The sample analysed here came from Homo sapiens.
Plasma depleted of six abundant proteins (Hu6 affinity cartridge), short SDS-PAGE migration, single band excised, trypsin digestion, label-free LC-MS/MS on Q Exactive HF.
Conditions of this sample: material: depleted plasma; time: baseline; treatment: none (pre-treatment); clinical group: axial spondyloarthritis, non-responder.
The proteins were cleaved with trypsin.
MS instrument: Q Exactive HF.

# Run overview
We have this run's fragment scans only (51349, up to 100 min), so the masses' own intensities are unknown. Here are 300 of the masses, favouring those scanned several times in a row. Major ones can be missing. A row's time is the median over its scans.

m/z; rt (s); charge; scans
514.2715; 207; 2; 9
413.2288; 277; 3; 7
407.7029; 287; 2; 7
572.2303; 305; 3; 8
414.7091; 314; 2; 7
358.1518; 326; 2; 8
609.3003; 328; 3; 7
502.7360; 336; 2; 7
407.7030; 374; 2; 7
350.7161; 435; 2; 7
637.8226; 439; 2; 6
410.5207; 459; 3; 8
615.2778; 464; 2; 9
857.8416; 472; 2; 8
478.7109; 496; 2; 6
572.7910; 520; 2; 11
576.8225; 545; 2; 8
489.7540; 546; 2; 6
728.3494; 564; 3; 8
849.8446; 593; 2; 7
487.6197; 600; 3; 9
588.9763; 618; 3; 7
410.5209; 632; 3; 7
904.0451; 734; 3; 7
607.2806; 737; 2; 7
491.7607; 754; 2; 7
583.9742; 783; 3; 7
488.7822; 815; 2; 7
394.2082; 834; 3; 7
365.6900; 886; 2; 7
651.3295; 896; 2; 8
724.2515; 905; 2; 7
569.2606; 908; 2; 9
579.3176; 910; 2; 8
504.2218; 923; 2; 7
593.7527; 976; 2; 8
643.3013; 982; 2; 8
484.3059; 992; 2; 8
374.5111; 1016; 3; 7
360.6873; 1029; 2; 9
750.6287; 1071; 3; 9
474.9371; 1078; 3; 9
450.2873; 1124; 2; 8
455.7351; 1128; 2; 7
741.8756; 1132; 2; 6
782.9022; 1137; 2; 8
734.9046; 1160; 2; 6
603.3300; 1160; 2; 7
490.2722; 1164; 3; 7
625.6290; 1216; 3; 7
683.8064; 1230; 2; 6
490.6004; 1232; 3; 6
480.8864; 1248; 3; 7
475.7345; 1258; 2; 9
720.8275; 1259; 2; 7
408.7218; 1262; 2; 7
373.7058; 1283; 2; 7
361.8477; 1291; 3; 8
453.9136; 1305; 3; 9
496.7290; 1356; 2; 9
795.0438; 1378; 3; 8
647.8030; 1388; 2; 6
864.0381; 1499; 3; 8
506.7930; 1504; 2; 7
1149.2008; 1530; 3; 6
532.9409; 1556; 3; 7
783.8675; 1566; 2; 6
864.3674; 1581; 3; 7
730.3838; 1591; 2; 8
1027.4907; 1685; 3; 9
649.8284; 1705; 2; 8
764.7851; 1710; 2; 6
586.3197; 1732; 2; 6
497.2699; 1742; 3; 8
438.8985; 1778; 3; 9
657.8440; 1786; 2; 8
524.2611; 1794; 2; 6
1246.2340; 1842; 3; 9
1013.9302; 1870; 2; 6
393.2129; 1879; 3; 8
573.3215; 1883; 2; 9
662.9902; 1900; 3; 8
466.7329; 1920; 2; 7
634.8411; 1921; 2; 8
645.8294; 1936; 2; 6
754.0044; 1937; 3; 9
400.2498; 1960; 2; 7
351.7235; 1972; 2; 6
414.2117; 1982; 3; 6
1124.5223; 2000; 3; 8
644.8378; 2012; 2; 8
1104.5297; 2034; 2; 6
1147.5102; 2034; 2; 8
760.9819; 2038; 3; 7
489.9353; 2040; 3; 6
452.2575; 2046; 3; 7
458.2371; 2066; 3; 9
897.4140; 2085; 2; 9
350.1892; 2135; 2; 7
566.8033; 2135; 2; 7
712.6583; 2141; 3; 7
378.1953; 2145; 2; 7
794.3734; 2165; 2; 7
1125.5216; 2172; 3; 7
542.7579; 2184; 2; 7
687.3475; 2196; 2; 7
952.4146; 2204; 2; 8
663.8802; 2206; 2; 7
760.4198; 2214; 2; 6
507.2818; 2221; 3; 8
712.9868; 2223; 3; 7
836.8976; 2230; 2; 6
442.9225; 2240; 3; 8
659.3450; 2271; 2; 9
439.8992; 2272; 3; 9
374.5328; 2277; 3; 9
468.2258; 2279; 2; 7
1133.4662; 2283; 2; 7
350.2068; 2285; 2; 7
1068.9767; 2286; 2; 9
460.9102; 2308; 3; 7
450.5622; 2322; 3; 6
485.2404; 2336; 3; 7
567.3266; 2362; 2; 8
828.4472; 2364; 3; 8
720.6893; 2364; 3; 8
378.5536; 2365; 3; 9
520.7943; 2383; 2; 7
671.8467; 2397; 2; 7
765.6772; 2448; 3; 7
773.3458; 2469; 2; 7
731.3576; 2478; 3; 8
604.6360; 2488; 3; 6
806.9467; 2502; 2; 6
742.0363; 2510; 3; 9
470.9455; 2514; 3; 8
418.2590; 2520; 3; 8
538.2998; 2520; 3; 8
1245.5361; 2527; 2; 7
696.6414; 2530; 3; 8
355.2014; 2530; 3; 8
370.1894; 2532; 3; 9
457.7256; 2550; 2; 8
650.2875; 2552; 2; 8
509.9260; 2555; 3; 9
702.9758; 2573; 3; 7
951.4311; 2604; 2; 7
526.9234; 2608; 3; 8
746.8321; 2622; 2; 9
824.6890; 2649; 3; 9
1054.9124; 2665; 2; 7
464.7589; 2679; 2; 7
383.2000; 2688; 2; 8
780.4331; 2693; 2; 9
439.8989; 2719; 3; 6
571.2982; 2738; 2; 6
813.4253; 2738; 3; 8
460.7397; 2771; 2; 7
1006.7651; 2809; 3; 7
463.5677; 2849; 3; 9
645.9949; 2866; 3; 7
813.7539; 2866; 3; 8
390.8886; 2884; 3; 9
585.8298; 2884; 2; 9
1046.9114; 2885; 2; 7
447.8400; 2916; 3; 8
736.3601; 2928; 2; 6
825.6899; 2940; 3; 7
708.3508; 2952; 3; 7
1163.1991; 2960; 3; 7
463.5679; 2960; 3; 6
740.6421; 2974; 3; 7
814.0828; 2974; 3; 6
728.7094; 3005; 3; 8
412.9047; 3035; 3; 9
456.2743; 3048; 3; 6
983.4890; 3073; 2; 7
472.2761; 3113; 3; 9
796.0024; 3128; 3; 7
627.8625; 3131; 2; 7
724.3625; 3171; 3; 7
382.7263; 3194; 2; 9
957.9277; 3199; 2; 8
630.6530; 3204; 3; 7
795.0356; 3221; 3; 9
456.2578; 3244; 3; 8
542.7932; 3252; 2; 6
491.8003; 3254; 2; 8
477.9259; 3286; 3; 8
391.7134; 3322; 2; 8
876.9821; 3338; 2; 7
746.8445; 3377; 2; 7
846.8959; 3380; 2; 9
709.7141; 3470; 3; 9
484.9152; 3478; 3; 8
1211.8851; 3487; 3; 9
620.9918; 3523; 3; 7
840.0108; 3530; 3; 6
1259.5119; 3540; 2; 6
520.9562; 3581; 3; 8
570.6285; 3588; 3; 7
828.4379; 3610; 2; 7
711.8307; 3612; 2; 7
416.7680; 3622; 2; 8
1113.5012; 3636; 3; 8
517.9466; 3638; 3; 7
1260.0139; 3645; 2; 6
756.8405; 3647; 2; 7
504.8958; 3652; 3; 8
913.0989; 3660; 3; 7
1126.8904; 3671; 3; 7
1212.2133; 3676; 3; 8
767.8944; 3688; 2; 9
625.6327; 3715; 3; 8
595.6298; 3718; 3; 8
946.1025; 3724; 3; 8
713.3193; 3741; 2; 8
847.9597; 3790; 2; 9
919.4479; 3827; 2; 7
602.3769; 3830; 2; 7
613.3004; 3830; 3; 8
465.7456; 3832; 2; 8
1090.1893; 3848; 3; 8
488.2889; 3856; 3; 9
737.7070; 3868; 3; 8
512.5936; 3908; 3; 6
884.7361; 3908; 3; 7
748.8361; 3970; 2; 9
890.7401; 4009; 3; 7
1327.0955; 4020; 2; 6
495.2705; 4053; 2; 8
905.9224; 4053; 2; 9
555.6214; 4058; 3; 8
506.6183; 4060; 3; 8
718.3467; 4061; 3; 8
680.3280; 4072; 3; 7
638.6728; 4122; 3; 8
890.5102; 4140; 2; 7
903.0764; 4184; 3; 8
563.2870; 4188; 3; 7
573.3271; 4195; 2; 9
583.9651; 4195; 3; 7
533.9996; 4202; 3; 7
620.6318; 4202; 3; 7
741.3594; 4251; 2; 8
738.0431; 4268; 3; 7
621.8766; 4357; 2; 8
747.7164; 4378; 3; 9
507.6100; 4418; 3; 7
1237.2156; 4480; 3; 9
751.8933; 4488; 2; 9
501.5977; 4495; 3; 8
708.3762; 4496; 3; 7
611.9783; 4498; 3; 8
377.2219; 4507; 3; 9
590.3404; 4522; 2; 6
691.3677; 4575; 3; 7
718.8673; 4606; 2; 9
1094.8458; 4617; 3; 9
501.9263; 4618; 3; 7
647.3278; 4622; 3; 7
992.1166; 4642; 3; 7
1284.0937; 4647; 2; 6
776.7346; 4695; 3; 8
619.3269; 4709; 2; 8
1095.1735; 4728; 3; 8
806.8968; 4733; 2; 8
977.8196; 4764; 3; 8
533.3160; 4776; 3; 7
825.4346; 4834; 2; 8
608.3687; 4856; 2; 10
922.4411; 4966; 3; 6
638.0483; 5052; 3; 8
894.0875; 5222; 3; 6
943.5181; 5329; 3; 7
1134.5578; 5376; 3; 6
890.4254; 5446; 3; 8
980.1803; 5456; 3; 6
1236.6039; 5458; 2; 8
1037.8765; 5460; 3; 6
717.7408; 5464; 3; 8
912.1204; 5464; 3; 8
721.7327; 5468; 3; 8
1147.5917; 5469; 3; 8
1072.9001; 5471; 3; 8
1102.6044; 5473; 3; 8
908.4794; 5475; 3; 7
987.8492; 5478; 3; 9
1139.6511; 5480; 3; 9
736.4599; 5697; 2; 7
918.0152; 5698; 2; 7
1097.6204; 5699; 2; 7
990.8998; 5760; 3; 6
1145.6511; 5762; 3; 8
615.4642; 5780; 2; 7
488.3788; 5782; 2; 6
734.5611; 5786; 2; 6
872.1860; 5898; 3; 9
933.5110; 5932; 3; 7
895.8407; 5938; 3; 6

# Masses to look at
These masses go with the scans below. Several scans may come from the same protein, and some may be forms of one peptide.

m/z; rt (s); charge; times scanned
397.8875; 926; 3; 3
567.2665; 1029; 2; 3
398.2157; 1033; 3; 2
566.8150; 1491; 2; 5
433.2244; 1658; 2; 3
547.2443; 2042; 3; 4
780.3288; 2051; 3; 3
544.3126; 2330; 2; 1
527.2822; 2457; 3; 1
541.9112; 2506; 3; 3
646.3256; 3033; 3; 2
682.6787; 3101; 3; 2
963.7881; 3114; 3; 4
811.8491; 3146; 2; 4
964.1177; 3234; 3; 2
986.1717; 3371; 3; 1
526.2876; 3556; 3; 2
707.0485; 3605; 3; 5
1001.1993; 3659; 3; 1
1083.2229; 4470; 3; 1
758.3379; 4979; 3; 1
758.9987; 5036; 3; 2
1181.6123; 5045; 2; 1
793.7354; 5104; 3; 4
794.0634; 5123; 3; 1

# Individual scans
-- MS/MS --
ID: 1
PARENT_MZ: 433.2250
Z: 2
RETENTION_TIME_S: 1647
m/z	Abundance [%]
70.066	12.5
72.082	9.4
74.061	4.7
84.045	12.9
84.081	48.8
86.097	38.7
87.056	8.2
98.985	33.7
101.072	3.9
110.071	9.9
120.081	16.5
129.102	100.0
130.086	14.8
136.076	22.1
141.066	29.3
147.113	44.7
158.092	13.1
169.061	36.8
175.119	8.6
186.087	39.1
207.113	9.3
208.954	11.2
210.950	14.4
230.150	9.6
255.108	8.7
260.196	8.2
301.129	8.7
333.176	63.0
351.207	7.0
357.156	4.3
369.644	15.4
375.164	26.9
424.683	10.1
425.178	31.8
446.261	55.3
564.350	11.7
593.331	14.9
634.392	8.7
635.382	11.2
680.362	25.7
Peptide call: ANSFLGEK (high)
Protein: Complement C4-A (C4A, P0C0L4)
Identified fragments: y1 147.113 | y3 333.176 | y4 446.261 | y5 593.331 | y6 680.362 | b2 186.087 | y1-H2O 129.102 | y1-NH3 130.086 | b2-NH3 169.061 | b3-H2O 255.108 | a2 158.092 | Imm-E-H2O 84.045 | Imm-K-NH3 84.081 | Imm-L/I 86.097 | Imm-N 87.056 | Imm-F 120.081

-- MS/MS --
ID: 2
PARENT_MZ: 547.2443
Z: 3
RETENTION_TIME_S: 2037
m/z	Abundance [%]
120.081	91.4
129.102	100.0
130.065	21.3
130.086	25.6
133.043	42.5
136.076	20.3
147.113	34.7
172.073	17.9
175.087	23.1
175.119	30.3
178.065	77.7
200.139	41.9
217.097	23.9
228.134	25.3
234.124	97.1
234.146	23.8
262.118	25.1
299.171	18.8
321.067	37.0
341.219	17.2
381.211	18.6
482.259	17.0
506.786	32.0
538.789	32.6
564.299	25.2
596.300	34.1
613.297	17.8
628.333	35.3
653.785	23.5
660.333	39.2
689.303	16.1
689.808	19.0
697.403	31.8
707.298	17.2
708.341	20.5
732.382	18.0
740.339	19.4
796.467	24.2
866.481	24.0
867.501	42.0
Peptide call: C[+57.0215]C[+57.0215]QDGVTRLPM[+15.9949]MR (low) / C[+57.0215]C[+57.0215]QDGVTRLPMM[+15.9949]R (very low)
Protein: Complement C4-A (C4A, P0C0L4) (or a close relative)
Identified fragments (best match): y1 175.119 | y9²⁺ 538.789 | y10²⁺ 596.300 | y11²⁺ 660.333 | y12²⁺ 740.339 | b2 321.067 | y9-CH4SO²⁺ 506.786 | y10-CH4SO²⁺ 564.299 | y11-CH4SO²⁺ 628.333 | y12-CH4SO²⁺ 708.341 | a1 133.043

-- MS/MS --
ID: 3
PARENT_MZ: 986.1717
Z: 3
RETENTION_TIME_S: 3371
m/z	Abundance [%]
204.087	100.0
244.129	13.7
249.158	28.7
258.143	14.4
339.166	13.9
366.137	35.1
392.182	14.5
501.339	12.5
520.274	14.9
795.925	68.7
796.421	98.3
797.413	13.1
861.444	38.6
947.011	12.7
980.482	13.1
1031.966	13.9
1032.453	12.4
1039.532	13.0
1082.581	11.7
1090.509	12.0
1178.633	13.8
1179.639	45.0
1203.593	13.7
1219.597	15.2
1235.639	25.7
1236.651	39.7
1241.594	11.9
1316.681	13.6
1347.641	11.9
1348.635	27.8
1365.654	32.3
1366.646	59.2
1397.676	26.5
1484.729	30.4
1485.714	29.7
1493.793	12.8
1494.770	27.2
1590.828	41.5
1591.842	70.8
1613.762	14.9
Peptide call: YLDKTEQWSTLPPETKDHAVDLIQK selected as M+1 (very low) / YLDKTEQ[+0.9840]WSTLPPETKDHAVDLIQK (very low)
Protein: Complement C4-A (C4A, P0C0L4) (or a close relative), if the peptide is right
Identified fragments (best match): y4 501.339 | y13 1493.793 | y14 1590.828 | y14²⁺ 795.925 | y18²⁺ 1039.532 | b3 392.182 | b4 520.274 | b11 1365.654 | y2-NH3 258.143 | b11-H2O 1347.641 | b11-NH3 1348.635 | b21-NH3²⁺ 1219.597 | a2 249.158 | y14²⁺+i 796.421 | b11+i 1366.646 | y14+i 1591.842

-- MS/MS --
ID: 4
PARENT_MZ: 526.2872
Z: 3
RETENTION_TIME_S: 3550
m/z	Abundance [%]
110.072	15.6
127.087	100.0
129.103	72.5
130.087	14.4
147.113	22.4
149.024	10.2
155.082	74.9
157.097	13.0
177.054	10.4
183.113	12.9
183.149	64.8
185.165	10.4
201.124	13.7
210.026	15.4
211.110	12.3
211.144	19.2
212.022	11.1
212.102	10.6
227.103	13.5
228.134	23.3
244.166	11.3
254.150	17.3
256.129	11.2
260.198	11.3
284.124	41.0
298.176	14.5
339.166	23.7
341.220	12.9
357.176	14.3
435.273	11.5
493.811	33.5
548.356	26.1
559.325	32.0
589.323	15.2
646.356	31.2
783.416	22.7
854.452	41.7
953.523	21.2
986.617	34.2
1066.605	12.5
Peptide call: GPEVQLVAHSPW[+15.9949]LK (medium) / GPEVQLVAHSP[+15.9949]WLK (very low)
Protein: Complement C4-A (C4A, P0C0L4) (or a close relative), if the peptide is right
Identified fragments (best match): y1 147.113 | y2 260.198 | y4 559.325 | y5 646.356 | y6 783.416 | y7 854.452 | y8 953.523 | y9 1066.605 | b2 155.082 | b3 284.124 | y1-H2O 129.103 | y1-NH3 130.087 | y10-NH3²⁺ 589.323 | a2 127.087 | a3 256.129 | PE internal 227.103 | VQ internal 228.134 | EVQ-H2O internal 339.166 | VQL internal 341.220 | EVQ internal 357.176 | Imm-H 110.072

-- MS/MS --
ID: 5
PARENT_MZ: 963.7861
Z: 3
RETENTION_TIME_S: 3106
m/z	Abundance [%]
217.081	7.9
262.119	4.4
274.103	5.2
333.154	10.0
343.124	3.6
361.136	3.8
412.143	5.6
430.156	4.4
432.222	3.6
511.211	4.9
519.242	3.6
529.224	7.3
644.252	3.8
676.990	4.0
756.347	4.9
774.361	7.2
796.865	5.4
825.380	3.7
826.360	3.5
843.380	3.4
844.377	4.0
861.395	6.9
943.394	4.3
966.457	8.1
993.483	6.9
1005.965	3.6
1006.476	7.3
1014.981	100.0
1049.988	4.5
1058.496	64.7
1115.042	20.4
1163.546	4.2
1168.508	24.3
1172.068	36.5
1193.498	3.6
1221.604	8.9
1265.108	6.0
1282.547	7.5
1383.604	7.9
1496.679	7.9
Peptide call: SEGSSVNLSPPLEQC[+57.0215]VPDRGQ[+0.9840]QYQGR (very low) / SEGSSVNLSPPLEQC[+57.0215]VPDRGQQYQ[+0.9840]GR (very low) / SEGSSVNLSPPLEQC[+57.0215]VPDRGQQ[+0.9840]YQGR (very low)
Protein: Prothrombin (F2, P00734)
Identified fragments (best match): y8 993.483 | y13²⁺ 796.865 | y16²⁺ 966.457 | y17²⁺ 1014.981 | y18²⁺ 1058.496 | y19²⁺ 1115.042 | y20²⁺ 1172.068 | y21²⁺ 1221.604 | y22²⁺ 1265.108 | b2 217.081 | b3 274.103 | b4 361.136 | b8 774.361 | b9 861.395 | y17-H2O²⁺ 1005.965 | y17-NH3²⁺ 1006.476 | y18-NH3²⁺ 1049.988 | y20-NH3²⁺ 1163.546 | b4-H2O 343.124 | b5-H2O 430.156 | b6-H2O 529.224 | b7-NH3 644.252 | b8-H2O 756.347 | b9-H2O 843.380 | b9-NH3 844.377

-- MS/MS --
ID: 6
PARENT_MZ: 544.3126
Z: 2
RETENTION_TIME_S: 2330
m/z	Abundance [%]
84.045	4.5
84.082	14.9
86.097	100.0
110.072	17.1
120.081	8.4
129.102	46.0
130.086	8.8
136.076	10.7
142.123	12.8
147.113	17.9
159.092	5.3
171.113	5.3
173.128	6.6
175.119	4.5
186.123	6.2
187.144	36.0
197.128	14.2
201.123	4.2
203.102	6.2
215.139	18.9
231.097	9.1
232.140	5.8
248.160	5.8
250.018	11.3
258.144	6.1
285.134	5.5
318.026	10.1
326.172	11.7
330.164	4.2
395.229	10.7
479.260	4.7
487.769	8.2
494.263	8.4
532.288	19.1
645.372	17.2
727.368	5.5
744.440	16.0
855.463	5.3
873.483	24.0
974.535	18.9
Peptide call: ITQ[+0.9840]VLHFTK (high)
Protein: Complement C4-A (C4A, P0C0L4) (or a close relative)
Identified fragments: y1 147.113 | y2 248.160 | y3 395.229 | y4 532.288 | y5 645.372 | y6 744.440 | y7 873.483 | y8 974.535 | y8²⁺ 487.769 | b2 215.139 | y1-H2O 129.102 | y1-NH3 130.086 | y8-NH3²⁺ 479.260 | b2-H2O 197.128 | b3-H2O 326.172 | a2 187.144 | TQ[+0.9840]-CO internal 203.102 | TQ[+0.9840] internal 231.097 | HF internal 285.134 | TQ[+0.9840]V internal 330.164 | Imm-K-NH3 84.082 | Imm-L/I 86.097 | Imm-H 110.072 | Imm-F 120.081

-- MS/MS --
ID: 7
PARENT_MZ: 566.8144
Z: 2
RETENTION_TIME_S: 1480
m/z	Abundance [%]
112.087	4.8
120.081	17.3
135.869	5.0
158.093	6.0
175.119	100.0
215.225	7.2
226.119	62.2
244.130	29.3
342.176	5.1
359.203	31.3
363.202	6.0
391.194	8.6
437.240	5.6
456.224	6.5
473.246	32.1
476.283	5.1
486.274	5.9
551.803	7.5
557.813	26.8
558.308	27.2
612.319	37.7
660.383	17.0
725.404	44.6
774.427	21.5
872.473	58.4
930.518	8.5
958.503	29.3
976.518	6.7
Peptide call: GSVFLRNPSR (high)
Protein: Complement C4-A (C4A, P0C0L4) (or a close relative)
Identified fragments: y1 175.119 | y3 359.203 | y4 473.246 | b3 244.130 | b4 391.194 | b6 660.383 | b7 774.427 | b9 958.503 | y1-NH3 158.093 | y3-NH3 342.176 | y4-NH3 456.224 | y5-NH3 612.319 | y6-NH3 725.404 | y6-NH3²⁺ 363.202 | y7-NH3 872.473 | b3-H2O 226.119 | b5-H2O 486.274 | a9 930.518 | precursor-H2O²⁺ 557.813 | precursor-NH3²⁺ 558.308 | Imm-R-NH3 112.087 | Imm-F 120.081

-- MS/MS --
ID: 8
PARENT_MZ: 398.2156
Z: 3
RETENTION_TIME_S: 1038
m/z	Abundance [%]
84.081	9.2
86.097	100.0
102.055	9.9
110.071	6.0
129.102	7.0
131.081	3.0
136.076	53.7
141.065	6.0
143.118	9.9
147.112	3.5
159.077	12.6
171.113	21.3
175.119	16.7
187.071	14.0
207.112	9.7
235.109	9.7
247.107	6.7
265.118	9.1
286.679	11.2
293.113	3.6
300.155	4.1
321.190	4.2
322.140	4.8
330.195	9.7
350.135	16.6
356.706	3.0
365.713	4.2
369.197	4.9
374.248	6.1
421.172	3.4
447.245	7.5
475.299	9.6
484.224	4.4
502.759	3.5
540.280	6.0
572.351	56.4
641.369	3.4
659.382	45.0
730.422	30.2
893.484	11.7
Peptide call: LGQ[+0.9840]YASPTAKR (high)
Protein: Complement C4-A (C4A, P0C0L4) (or a close relative)
Identified fragments: y1 175.119 | y3 374.248 | y4 475.299 | y5 572.351 | y5²⁺ 286.679 | y6 659.382 | y6²⁺ 330.195 | y7 730.422 | y7²⁺ 365.713 | y8 893.484 | y8²⁺ 447.245 | y10²⁺ 540.280 | b2 171.113 | b3 300.155 | y6-H2O 641.369 | y6-H2O²⁺ 321.190 | y7-H2O²⁺ 356.706 | y9-H2O²⁺ 502.759 | a2 143.118 | AS-CO internal 131.081 | AS-H2O internal 141.065 | AS internal 159.077 | GQ[+0.9840] internal 187.071 | YA-CO internal 207.112 | YA internal 235.109 | Q[+0.9840]Y-CO internal 265.118 | Q[+0.9840]Y internal 293.113 | YAS internal 322.140 | GQ[+0.9840]Y internal 350.135 | GQ[+0.9840]YA internal 421.172 | Imm-K-NH3 84.081 | Imm-L/I 86.097 | Imm-Y 136.076

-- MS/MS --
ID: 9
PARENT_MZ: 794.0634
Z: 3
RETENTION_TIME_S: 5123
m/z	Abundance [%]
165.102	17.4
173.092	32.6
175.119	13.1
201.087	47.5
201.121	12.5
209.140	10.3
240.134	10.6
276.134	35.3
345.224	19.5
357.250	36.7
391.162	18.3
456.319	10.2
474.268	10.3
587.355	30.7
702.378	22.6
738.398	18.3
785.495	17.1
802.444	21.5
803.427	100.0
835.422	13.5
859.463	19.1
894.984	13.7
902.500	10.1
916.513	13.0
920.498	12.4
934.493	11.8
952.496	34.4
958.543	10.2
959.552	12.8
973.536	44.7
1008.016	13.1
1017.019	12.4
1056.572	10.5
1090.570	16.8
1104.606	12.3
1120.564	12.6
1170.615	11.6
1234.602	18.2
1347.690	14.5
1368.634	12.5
Peptide call: AEFQ[+0.9840]DALEKLNM[+15.9949]GITDLQ[+0.9840]GLR (fairly high) / AEFQDALEKLNM[+15.9949]GITDLQ[+0.9840]GLR selected as M+1 (very low)
Protein: Complement C4-A (C4A, P0C0L4) (or a close relative)
Identified fragments (best match): y1 175.119 | y3 345.224 | y4 474.268 | y5 587.355 | y6 702.378 | y7 803.427 | y8 916.513 | y9 973.536 | y10 1120.564 | y11 1234.602 | y12 1347.690 | y13²⁺ 738.398 | y15²⁺ 859.463 | y16²⁺ 894.984 | y17²⁺ 952.496 | y18²⁺ 1017.019 | b2 201.087 | y10-CH4SO 1056.572 | y11-CH4SO 1170.615 | y17-CH4SO²⁺ 920.498 | y18-H2O²⁺ 1008.016 | a2 173.092

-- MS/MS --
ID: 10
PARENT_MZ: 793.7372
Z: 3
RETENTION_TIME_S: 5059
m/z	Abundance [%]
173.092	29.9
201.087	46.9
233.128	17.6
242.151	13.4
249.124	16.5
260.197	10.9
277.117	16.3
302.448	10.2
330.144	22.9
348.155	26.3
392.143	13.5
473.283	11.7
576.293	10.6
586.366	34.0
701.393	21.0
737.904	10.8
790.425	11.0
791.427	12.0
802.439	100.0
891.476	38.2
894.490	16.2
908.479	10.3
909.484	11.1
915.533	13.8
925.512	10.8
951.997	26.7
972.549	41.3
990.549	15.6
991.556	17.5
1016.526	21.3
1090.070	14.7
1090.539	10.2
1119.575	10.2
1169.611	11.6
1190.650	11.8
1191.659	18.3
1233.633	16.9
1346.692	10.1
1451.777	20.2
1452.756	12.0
Relative to scan 9, this peptide measures about 0.98 Da lighter. The peaks in common include that scan's b2. Shifted by that mass: that scan's y4 to 473.283, y5 to 586.366, y6 to 701.393, y7 to 802.439, y8 to 915.533.
Peptide call: AEFQ[+0.9840]DALEKLNM[+15.9949]GITDLQGLR (low) / AEFQDALEKLNM[+15.9949]GITDLQGLR selected as M+1 (low)
Protein: Complement C4-A (C4A, P0C0L4) (or a close relative)
Identified fragments (best match): y4 473.283 | y5 586.366 | y6 701.393 | y7 802.439 | y8 915.533 | y9 972.549 | y10 1119.575 | y11 1233.633 | y12 1346.692 | y13²⁺ 737.904 | y16²⁺ 894.490 | y17²⁺ 951.997 | y18²⁺ 1016.526 | y19²⁺ 1090.070 | b2 201.087 | b3 348.155 | b3-H2O 330.144 | a2 173.092 | LQ internal 242.151 | EF-CO internal 249.124 | EF internal 277.117 | FQ[+0.9840]D internal 392.143

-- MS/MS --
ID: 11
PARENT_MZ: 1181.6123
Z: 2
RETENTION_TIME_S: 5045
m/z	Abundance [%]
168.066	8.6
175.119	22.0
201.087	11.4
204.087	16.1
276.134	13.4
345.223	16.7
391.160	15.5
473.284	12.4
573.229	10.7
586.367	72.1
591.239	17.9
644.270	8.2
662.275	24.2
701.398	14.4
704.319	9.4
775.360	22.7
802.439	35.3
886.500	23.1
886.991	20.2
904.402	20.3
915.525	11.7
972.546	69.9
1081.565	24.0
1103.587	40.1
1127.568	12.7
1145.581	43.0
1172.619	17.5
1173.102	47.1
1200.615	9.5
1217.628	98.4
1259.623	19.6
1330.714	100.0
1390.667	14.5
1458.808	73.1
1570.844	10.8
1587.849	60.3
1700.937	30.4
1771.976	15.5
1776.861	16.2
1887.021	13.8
Relative to scan 9, this peptide measures about 17.96 Da lighter. The peaks in common include that scan's b2, y1 and y3.
Peptide call: AEFQDALEKLNMGITDLQGLR (high)
Protein: Complement C4-A (C4A, P0C0L4) (or a close relative)
Identified fragments: y1 175.119 | y3 345.223 | y4 473.284 | y5 586.367 | y6 701.398 | y7 802.439 | y8 915.525 | y9 972.546 | y10 1103.587 | y11 1217.628 | y12 1330.714 | y13 1458.808 | y14 1587.849 | y15 1700.937 | y16 1771.976 | y19²⁺ 1081.565 | b2 201.087 | b5 591.239 | b6 662.275 | b7 775.360 | b8 904.402 | b10 1145.581 | b11 1259.623 | b12 1390.667 | b16 1776.861 | b5-H2O 573.229 | b6-H2O 644.270 | b10-H2O 1127.568 | precursor-NH3²⁺ 1173.102 | FQ internal 276.134 | FQD internal 391.160

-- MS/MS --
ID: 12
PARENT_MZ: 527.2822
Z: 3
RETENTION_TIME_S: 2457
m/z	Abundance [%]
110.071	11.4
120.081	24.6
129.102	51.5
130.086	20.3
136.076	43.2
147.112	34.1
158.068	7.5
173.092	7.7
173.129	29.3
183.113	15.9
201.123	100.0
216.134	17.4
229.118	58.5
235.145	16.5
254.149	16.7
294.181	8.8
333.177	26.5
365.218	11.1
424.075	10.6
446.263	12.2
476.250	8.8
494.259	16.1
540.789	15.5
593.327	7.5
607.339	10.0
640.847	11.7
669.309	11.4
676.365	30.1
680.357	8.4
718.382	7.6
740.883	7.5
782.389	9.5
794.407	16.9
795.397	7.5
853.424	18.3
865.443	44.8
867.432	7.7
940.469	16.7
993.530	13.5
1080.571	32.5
Against scan 1, the neutral mass is about 714.39 Da heavier. The peaks in common include that scan's y1, y3, y4, y5 and y6.
Peptide call: VEASISKANSFLGEK (high)
Protein: Complement C4-A (C4A, P0C0L4)
Identified fragments: y1 147.112 | y3 333.177 | y4 446.263 | y5 593.327 | y6 680.357 | y7 794.407 | y8 865.443 | y9 993.530 | y10 1080.571 | y10²⁺ 540.789 | y12²⁺ 640.847 | y13²⁺ 676.365 | y14²⁺ 740.883 | b2 229.118 | b10²⁺ 494.259 | y1-H2O 129.102 | y1-NH3 130.086 | a2 201.123 | SK internal 216.134 | Imm-F 120.081

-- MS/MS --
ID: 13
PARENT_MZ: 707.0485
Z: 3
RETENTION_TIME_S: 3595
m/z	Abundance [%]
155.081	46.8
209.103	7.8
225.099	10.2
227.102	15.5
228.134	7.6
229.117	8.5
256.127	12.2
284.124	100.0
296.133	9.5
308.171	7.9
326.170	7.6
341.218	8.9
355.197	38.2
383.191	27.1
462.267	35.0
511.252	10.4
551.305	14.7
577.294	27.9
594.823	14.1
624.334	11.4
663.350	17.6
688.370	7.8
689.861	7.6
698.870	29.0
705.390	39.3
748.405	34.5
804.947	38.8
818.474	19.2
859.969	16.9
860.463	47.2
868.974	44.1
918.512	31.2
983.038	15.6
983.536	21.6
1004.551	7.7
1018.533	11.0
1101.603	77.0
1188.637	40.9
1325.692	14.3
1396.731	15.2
Peptide call: GPEVQLVAHSPWLKDSLSR (high)
Protein: Complement C4-A (C4A, P0C0L4) (or a close relative)
Identified fragments: y4 462.267 | y5 577.294 | y6 705.390 | y7 818.474 | y8 1004.551 | y9 1101.603 | y9²⁺ 551.305 | y10 1188.637 | y10²⁺ 594.823 | y11 1325.692 | y11²⁺ 663.350 | y12 1396.731 | y12²⁺ 698.870 | y13²⁺ 748.405 | y14²⁺ 804.947 | y15²⁺ 868.974 | y16²⁺ 918.512 | y17²⁺ 983.038 | b2 155.081 | b3 284.124 | b4 383.191 | b5 511.252 | b6 624.334 | b10 1018.533 | y12-H2O²⁺ 689.861 | y15-H2O²⁺ 859.969 | y15-NH3²⁺ 860.463 | a3 256.127 | a4 355.197 | AH internal 209.103 | HS internal 225.099 | PE internal 227.102 | VQ internal 228.134 | EV internal 229.117 | AHS internal 296.133 | VAH internal 308.171 | PEV internal 326.170 | VQL internal 341.218 | y17²⁺+i 983.536

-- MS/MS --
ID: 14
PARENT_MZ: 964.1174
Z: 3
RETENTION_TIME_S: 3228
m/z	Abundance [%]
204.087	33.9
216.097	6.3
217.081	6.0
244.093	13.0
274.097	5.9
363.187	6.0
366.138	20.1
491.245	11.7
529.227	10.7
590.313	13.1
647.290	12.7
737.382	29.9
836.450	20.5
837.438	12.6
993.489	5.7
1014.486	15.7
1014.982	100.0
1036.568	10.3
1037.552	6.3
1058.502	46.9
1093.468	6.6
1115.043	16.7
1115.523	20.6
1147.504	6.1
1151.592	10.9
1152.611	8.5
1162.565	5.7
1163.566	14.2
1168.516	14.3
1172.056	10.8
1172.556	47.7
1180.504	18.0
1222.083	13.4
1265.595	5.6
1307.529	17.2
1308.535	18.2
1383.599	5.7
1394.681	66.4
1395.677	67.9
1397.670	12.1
Peptide call: SEGSSVN[+0.9840]LSPPLEQC[+57.0215]VPDRGQ[+0.9840]QYQGR (very low) / SEGSSVN[+0.9840]LSPPLEQC[+57.0215]VPDRGQQYQ[+0.9840]GR (very low) / SEGSSVN[+0.9840]LSPPLEQC[+57.0215]VPDRGQQ[+0.9840]YQGR (very low)
Protein: Prothrombin (F2, P00734)
Identified fragments (best match): y8 993.489 | y17²⁺ 1014.982 | y18²⁺ 1058.502 | y19²⁺ 1115.043 | y20²⁺ 1172.556 | y21²⁺ 1222.083 | y22²⁺ 1265.595 | b2 217.081 | y20-H2O²⁺ 1163.566 | b6-H2O 529.227

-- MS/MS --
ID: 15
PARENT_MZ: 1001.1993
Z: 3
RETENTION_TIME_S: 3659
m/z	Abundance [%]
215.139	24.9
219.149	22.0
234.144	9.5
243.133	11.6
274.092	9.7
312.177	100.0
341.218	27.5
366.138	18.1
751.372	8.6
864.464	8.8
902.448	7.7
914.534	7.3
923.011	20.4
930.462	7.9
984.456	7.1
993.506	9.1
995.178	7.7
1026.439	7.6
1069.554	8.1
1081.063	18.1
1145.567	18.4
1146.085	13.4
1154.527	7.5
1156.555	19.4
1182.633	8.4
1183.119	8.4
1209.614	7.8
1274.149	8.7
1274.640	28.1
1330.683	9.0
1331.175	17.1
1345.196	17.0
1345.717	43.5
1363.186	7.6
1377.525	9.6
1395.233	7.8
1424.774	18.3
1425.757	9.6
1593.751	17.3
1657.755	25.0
Peptide call: VLQIEKEGAIHREELVYELNPLDHR selected as M+1 (fairly high)
Protein: Complement C4-A (C4A, P0C0L4) (or a close relative)
Identified fragments: y2 312.177 | y6 751.372 | y7 864.464 | y8 993.506 | y9 1156.555 | y18²⁺ 1081.063 | y19²⁺ 1145.567 | y20²⁺ 1209.614 | y21²⁺ 1274.149 | y22²⁺ 1330.683 | b3 341.218 | b16²⁺ 923.011 | b20²⁺ 1182.633 | b23²⁺ 1345.196 | precursor-NH3³⁺ 995.178 | IE-CO internal 215.139 | IE internal 243.133 | y22²⁺+i 1331.175

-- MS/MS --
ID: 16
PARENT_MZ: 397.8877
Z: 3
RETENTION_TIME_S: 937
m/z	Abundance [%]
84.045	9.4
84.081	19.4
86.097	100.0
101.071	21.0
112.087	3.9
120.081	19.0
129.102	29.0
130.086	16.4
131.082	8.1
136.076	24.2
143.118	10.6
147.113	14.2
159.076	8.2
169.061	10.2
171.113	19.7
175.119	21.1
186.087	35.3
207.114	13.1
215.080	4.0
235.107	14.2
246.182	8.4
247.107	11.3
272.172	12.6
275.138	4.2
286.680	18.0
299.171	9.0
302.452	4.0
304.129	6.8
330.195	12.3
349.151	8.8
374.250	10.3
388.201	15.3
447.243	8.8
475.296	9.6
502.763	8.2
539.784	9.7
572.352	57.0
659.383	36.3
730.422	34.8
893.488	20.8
Against scan 8, the neutral mass is about 0.98 Da lighter. Shared peaks include that scan's y4, y5, y5²⁺, y6, y6²⁺, y7, y8 and y8²⁺. Shifted by that mass, divided by the ion's charge: that scan's b3 to 299.171, y10²⁺ to 539.784.
Peptide call: LGQYASPTAKR (high)
Protein: Complement C4-A (C4A, P0C0L4) (or a close relative)
Identified fragments: y1 175.119 | y3 374.250 | y4 475.296 | y5 572.352 | y5²⁺ 286.680 | y6 659.383 | y6²⁺ 330.195 | y7 730.422 | y8 893.488 | y8²⁺ 447.243 | y10²⁺ 539.784 | b2 171.113 | b3 299.171 | y9-NH3²⁺ 502.763 | a2 143.118 | AS-CO internal 131.082 | AS internal 159.076 | GQ internal 186.087 | YA-CO internal 207.114 | YA internal 235.107 | GQY internal 349.151 | Imm-Q-NH3 84.045 | Imm-K-NH3 84.081 | Imm-L/I 86.097 | Imm-Q 101.071 | Imm-R-NH3 112.087 | Imm-Y 136.076

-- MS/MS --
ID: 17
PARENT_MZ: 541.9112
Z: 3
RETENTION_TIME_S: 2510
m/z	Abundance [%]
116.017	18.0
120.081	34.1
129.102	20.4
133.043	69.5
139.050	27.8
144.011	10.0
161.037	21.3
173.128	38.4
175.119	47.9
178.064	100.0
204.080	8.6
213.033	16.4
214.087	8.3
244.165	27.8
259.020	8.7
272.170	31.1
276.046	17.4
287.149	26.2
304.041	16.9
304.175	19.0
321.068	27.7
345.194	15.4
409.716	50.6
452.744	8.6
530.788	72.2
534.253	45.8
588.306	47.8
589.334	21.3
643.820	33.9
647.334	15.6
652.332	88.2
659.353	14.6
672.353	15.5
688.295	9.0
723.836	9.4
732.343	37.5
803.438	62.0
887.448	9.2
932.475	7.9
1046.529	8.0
Peptide call: C[+57.0215]C[+57.0215]QDGVTRLPMMR (high)
Protein: Complement C4-A (C4A, P0C0L4) (or a close relative)
Identified fragments: y1 175.119 | y4 534.253 | y5 647.334 | y6 803.438 | y7²⁺ 452.744 | y9²⁺ 530.788 | y10²⁺ 588.306 | y11²⁺ 652.332 | y12²⁺ 732.343 | b2 321.068 | y7-NH3 887.448 | y11-NH3²⁺ 643.820 | y12-NH3²⁺ 723.836 | a1 133.043

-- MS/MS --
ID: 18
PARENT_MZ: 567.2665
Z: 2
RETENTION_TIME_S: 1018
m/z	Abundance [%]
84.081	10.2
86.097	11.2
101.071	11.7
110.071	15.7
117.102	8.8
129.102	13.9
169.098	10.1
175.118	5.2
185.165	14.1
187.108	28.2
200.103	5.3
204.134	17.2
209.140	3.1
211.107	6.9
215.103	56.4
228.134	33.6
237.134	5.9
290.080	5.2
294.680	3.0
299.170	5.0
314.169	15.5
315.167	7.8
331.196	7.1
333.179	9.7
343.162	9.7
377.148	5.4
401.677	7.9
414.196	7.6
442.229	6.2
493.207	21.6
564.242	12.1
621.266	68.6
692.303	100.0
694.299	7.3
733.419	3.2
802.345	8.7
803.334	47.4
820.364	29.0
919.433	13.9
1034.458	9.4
Peptide call: VDVQAGAC[+57.0215]EGK (high)
Protein: Complement C4-A (C4A, P0C0L4) (or a close relative)
Identified fragments: y2 204.134 | y3 333.179 | y4 493.207 | y5 564.242 | y6 621.266 | y7 692.303 | y8 820.364 | y9 919.433 | y10 1034.458 | b2 215.103 | b3 314.169 | b4 442.229 | y1-H2O 129.102 | y3-H2O 315.167 | y8-H2O 802.345 | y8-NH3 803.334 | y8-H2O²⁺ 401.677 | a2 187.108 | QA internal 200.103 | VQ internal 228.134 | C[+57.0215]E internal 290.080 | VQA internal 299.170 | DVQ internal 343.162 | DVQA internal 414.196 | Imm-K-NH3 84.081 | Imm-Q 101.071

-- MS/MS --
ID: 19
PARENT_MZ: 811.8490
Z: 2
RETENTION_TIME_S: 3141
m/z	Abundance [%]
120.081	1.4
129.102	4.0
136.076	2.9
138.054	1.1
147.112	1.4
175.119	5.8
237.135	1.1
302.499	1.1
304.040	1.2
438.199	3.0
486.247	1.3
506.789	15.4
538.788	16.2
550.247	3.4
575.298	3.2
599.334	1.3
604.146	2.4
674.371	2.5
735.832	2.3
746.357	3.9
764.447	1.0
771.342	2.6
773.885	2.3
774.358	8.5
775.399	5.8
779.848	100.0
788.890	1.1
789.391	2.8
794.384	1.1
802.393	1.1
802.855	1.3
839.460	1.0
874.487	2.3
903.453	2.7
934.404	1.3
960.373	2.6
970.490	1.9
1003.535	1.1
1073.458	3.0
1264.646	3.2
Peptide call: C[+39.9949]C[+57.0215]QDGVTRLPM[+15.9949]MR (low) / C[+39.9949]C[+57.0215]QDGVTRLPMM[+15.9949]R (low)
Protein: Complement C4-A (C4A, P0C0L4) (or a close relative)
Identified fragments (best match): y1 175.119 | y4 550.247 | y9²⁺ 538.788 | b2 304.040 | b5 604.146 | b8 960.373 | b9 1073.458 | y4-CH4SO 486.247 | y5-CH4SO 599.334 | y6-NH3 802.393 | y7-NH3 903.453 | y9-CH4SO²⁺ 506.789 | precursor-CH4SO²⁺ 779.848 | precursor-H2O²⁺ 802.855

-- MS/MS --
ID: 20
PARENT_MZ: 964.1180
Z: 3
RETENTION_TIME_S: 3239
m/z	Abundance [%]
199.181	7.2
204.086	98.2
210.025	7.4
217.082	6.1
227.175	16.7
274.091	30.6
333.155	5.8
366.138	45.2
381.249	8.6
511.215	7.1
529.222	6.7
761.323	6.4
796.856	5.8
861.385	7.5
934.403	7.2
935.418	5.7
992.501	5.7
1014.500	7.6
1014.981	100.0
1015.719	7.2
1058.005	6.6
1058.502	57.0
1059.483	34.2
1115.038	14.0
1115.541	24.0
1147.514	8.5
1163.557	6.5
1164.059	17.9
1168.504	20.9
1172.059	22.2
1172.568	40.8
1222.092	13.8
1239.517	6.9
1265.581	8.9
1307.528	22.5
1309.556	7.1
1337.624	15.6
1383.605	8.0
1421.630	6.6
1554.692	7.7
Peptide call: SEGSSVN[+0.9840]LSPPLEQ[+0.9840]C[+57.0215]VPDRGQQYQGR (medium) / SEGSSVN[+0.9840]LSPPLEQC[+57.0215]VPDRGQ[+0.9840]QYQGR (very low) / SEGSSVN[+0.9840]LSPPLEQC[+57.0215]VPDRGQQYQ[+0.9840]GR (very low) / SEGSSVN[+0.9840]LSPPLEQC[+57.0215]VPDRGQQ[+0.9840]YQGR (very low)
Protein: Prothrombin (F2, P00734)
Identified fragments (best match): y8 992.501 | y13²⁺ 796.856 | y14²⁺ 861.385 | y17²⁺ 1014.981 | y18²⁺ 1058.502 | y19²⁺ 1115.038 | y20²⁺ 1172.568 | y21²⁺ 1222.092 | y22²⁺ 1265.581 | y24²⁺ 1337.624 | b2 217.082 | y20-H2O²⁺ 1163.557 | y20-NH3²⁺ 1164.059 | b6-H2O 529.222 | y19²⁺+i 1115.541

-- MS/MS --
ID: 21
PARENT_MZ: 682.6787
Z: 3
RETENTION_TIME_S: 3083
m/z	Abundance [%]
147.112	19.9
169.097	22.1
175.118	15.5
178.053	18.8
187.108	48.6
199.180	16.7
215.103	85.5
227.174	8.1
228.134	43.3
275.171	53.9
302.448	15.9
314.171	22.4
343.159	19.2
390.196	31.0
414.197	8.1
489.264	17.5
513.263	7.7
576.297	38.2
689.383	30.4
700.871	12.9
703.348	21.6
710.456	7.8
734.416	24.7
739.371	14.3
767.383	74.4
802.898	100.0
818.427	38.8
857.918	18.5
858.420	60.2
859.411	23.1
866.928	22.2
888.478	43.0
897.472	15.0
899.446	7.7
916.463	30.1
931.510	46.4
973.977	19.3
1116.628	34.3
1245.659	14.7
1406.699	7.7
Compared with scan 18, this peptide measures about 912.50 Da heavier. The peaks in common include scan 18's b2 and b3. Shifted by that mass: scan 18's y2 to 1116.628 (y11 here), y3 to 1245.659 (y12 here).
Peptide call: VDVQAGAC[+57.0215]EGKLELSVDGAK (high)
Protein: Complement C4-A (C4A, P0C0L4) (or a close relative)
Identified fragments: y1 147.112 | y3 275.171 | y4 390.196 | y5 489.264 | y6 576.297 | y7 689.383 | y8 818.427 | y9 931.510 | y11 1116.628 | y12 1245.659 | y13²⁺ 703.348 | y15²⁺ 767.383 | y16²⁺ 802.898 | y17²⁺ 866.928 | y18²⁺ 916.463 | y19²⁺ 973.977 | b2 215.103 | b3 314.171 | b5 513.263 | y17-H2O²⁺ 857.918 | y17-NH3²⁺ 858.420 | a2 187.108 | VQ internal 228.134 | DVQ internal 343.159 | DVQA internal 414.197

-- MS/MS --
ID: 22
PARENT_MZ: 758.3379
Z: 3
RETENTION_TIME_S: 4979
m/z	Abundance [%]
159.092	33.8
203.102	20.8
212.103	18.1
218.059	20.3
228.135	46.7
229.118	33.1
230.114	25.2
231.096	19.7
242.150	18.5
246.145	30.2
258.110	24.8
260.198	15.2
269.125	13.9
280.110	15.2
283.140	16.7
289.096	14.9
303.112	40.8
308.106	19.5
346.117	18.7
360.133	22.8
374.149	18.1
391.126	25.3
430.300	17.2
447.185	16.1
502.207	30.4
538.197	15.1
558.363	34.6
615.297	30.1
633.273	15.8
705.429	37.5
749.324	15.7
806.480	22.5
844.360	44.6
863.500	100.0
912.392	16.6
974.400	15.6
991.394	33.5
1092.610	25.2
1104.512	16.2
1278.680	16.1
Peptide call: AAC[+57.0215]AQLNDFLQEYGTQGC[+57.0215]QV (fairly high)
Protein: Complement C4-A (C4A, P0C0L4) (or a close relative)
Identified fragments: y2 246.145 | y7 749.324 | y8 912.392 | b3 303.112 | b4 374.149 | b5 502.207 | b6 615.297 | b8 844.360 | b10 1104.512 | y2-H2O 228.135 | y2-NH3 229.118 | b9-NH3 974.400 | QGC[+57.0215] internal 346.117 | C[+57.0215]AQ internal 360.133

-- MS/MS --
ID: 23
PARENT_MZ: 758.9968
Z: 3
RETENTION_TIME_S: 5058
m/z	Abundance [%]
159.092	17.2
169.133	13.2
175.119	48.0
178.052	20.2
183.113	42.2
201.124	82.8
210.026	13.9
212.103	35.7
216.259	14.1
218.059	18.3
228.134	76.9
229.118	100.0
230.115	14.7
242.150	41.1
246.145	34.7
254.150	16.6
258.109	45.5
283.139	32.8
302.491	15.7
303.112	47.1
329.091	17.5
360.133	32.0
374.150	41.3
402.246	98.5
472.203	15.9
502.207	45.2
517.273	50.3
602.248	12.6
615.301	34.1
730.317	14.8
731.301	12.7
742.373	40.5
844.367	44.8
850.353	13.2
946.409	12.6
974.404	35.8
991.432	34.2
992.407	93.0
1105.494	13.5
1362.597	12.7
Peptide call: AAC[+57.0215]AQLN[+0.9840]DFLQEYGTQGC[+57.0215]QV selected as M+1 (fairly high)
Protein: Complement C4-A (C4A, P0C0L4) (or a close relative)
Identified fragments: y2 246.145 | b3 303.112 | b4 374.150 | b5 502.207 | b6 615.301 | b7 730.317 | b9 992.407 | b10 1105.494 | b12 1362.597 | y2-H2O 228.134 | y2-NH3 229.118 | b9-H2O 974.404 | C[+57.0215]AQ internal 360.133 | QLN[+0.9840]D internal 472.203

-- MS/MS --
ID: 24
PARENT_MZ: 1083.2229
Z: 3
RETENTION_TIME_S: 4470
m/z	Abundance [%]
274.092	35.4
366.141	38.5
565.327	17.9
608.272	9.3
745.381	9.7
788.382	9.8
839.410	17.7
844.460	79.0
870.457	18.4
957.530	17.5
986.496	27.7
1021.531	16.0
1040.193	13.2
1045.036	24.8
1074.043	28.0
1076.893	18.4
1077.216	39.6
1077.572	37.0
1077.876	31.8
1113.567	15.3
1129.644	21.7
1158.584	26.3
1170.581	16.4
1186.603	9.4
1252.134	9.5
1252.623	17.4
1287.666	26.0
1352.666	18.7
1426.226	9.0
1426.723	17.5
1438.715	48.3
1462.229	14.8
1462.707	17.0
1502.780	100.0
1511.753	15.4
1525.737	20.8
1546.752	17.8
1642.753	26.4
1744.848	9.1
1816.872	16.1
Peptide call: KPVAFSDYIHPVC[+57.0215]LPDRETAASLLQAGYK selected as M+1 (low)
Protein: Prothrombin (F2, P00734), if the peptide is right
Identified fragments: y19²⁺ 1045.036 | y24²⁺ 1352.666 | y25²⁺ 1426.226 | y28³⁺ 1040.193 | b7 745.381 | b9 1021.531 | b10 1158.584 | b19²⁺ 1113.567 | precursor-H2O³⁺ 1076.893 | precursor-NH3³⁺ 1077.216 | y25²⁺+i 1426.723

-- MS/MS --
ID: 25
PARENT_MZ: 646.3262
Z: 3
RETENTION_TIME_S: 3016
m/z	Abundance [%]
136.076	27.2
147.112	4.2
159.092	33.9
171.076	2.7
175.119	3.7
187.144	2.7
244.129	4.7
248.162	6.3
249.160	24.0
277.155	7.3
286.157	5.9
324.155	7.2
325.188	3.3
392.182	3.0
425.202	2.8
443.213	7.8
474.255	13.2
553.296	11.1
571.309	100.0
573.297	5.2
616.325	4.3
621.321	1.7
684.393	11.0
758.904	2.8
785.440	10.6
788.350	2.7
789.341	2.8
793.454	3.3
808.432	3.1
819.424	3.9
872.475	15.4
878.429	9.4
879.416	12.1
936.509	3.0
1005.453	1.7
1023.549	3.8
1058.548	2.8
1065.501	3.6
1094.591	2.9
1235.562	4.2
Peptide call: YLDKTEQWSTLPPETK selected as M+1 (low) / YLDKTEQ[+0.9840]WSTLPPETK (low)
Protein: Complement C4-A (C4A, P0C0L4) (or a close relative)
Identified fragments (best match): y1 147.112 | y2 248.162 | y4 474.255 | y5 571.309 | y5²⁺ 286.157 | y6 684.393 | y7 785.440 | y8 872.475 | y9 1058.548 | b2 277.155 | b3 392.182 | b5 621.321 | b7 878.429 | y5-H2O 553.296 | b10-NH3 1235.562 | a2 249.160 | DK internal 244.129 | PPE internal 324.155 | PPET internal 425.202 | Imm-Y 136.076 | Imm-W 159.092

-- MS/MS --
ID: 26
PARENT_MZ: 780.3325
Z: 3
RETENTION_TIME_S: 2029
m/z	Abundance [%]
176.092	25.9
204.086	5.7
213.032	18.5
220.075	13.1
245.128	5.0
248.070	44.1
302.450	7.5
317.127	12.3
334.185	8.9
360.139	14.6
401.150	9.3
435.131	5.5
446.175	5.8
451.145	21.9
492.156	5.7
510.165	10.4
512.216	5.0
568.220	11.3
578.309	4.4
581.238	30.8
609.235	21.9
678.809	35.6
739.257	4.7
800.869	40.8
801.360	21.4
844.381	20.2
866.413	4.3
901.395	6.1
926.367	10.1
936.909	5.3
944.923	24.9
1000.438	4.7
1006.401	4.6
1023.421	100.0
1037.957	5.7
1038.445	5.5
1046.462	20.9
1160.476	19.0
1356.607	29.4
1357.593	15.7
Peptide call: M[+15.9949]DQEAQEQGKEDREGEEQGK selected as M+2 (very low) / M[+15.9949]DQ[+0.9840]EAQEQGKEDREGEEQGK selected as M+1 (very low) / M[+15.9949]DQEAQ[+0.9840]EQGKEDREGEEQGK selected as M+1 (very low) / M[+15.9949]DQEAQEQ[+0.9840]GKEDREGEEQGK selected as M+1 (very low)
Protein: Leucine-rich repeat transmembrane protein CCDC168 (CCDC168, Q8NDH2), if the peptide is right
Identified fragments (best match): y18²⁺ 1037.957 | b10²⁺ 581.238 | y14-H2O²⁺ 800.869 | y14-NH3²⁺ 801.360

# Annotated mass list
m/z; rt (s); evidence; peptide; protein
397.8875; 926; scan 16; LGQYASPTAKR; C4A (or a close relative)
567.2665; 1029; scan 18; VDVQAGAC[+57.0215]EGK; C4A (or a close relative)
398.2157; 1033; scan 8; LGQ[+0.9840]YASPTAKR; C4A (or a close relative)
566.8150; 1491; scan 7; GSVFLRNPSR; C4A (or a close relative)
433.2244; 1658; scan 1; ANSFLGEK; C4A
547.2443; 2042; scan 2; C[+57.0215]C[+57.0215]QDGVTRLPM[+15.9949]MR (site uncertain); C4A (or a close relative)
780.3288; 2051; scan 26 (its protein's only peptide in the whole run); M[+15.9949]DQEAQEQGKEDREGEEQGK selected as M+2 (only a guess); CCDC168, if the peptide is right (rests on one peptide)
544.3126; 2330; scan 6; ITQ[+0.9840]VLHFTK; C4A (or a close relative)
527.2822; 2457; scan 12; VEASISKANSFLGEK; C4A
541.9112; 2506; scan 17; C[+57.0215]C[+57.0215]QDGVTRLPMMR; C4A (or a close relative)
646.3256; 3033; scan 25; YLDKTEQWSTLPPETK selected as M+1 (uncertain); C4A (or a close relative)
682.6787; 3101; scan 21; VDVQAGAC[+57.0215]EGKLELSVDGAK; C4A (or a close relative)
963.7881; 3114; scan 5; SEGSSVNLSPPLEQC[+57.0215]VPDRGQ[+0.9840]QYQGR (site uncertain); F2
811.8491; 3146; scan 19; C[+39.9949]C[+57.0215]QDGVTRLPM[+15.9949]MR (site uncertain); C4A (or a close relative)
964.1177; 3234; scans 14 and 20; SEGSSVN[+0.9840]LSPPLEQ[+0.9840]C[+57.0215]VPDRGQQYQGR (site uncertain); F2
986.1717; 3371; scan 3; YLDKTEQWSTLPPETKDHAVDLIQK selected as M+1 (only a guess); C4A (or a close relative), if the peptide is right
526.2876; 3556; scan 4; GPEVQLVAHSPW[+15.9949]LK (uncertain); C4A (or a close relative), if the peptide is right
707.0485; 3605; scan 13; GPEVQLVAHSPWLKDSLSR; C4A (or a close relative)
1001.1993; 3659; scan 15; VLQIEKEGAIHREELVYELNPLDHR selected as M+1; C4A (or a close relative)
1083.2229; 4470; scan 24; KPVAFSDYIHPVC[+57.0215]LPDRETAASLLQAGYK selected as M+1 (uncertain); F2, if the peptide is right
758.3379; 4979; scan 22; AAC[+57.0215]AQLNDFLQEYGTQGC[+57.0215]QV; C4A (or a close relative)
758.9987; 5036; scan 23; AAC[+57.0215]AQLN[+0.9840]DFLQEYGTQGC[+57.0215]QV selected as M+1; C4A (or a close relative)
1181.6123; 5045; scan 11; AEFQDALEKLNMGITDLQGLR; C4A (or a close relative)
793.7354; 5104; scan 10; AEFQ[+0.9840]DALEKLNM[+15.9949]GITDLQGLR (uncertain); C4A (or a close relative)
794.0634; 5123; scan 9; AEFQ[+0.9840]DALEKLNM[+15.9949]GITDLQ[+0.9840]GLR; C4A (or a close relative)

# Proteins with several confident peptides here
- Scans 1, 2, 6, 7, 8, 9, 10, 11, 12, 13, 15, 16, 17, 18, 19, 21, 22, 23 and 25: 13 peptides of Complement C4-A (C4A, P0C0L4). These scans cover residues 54-63, 105-123, 317-337, 560-579, 691-714, 930-954, 1027-1042, 1168-1182, 1647-1655 and 1725-1744 of its 1744 residues. 11 of the peptides could also come from a close relative. Scans 3 and 4 may belong here too.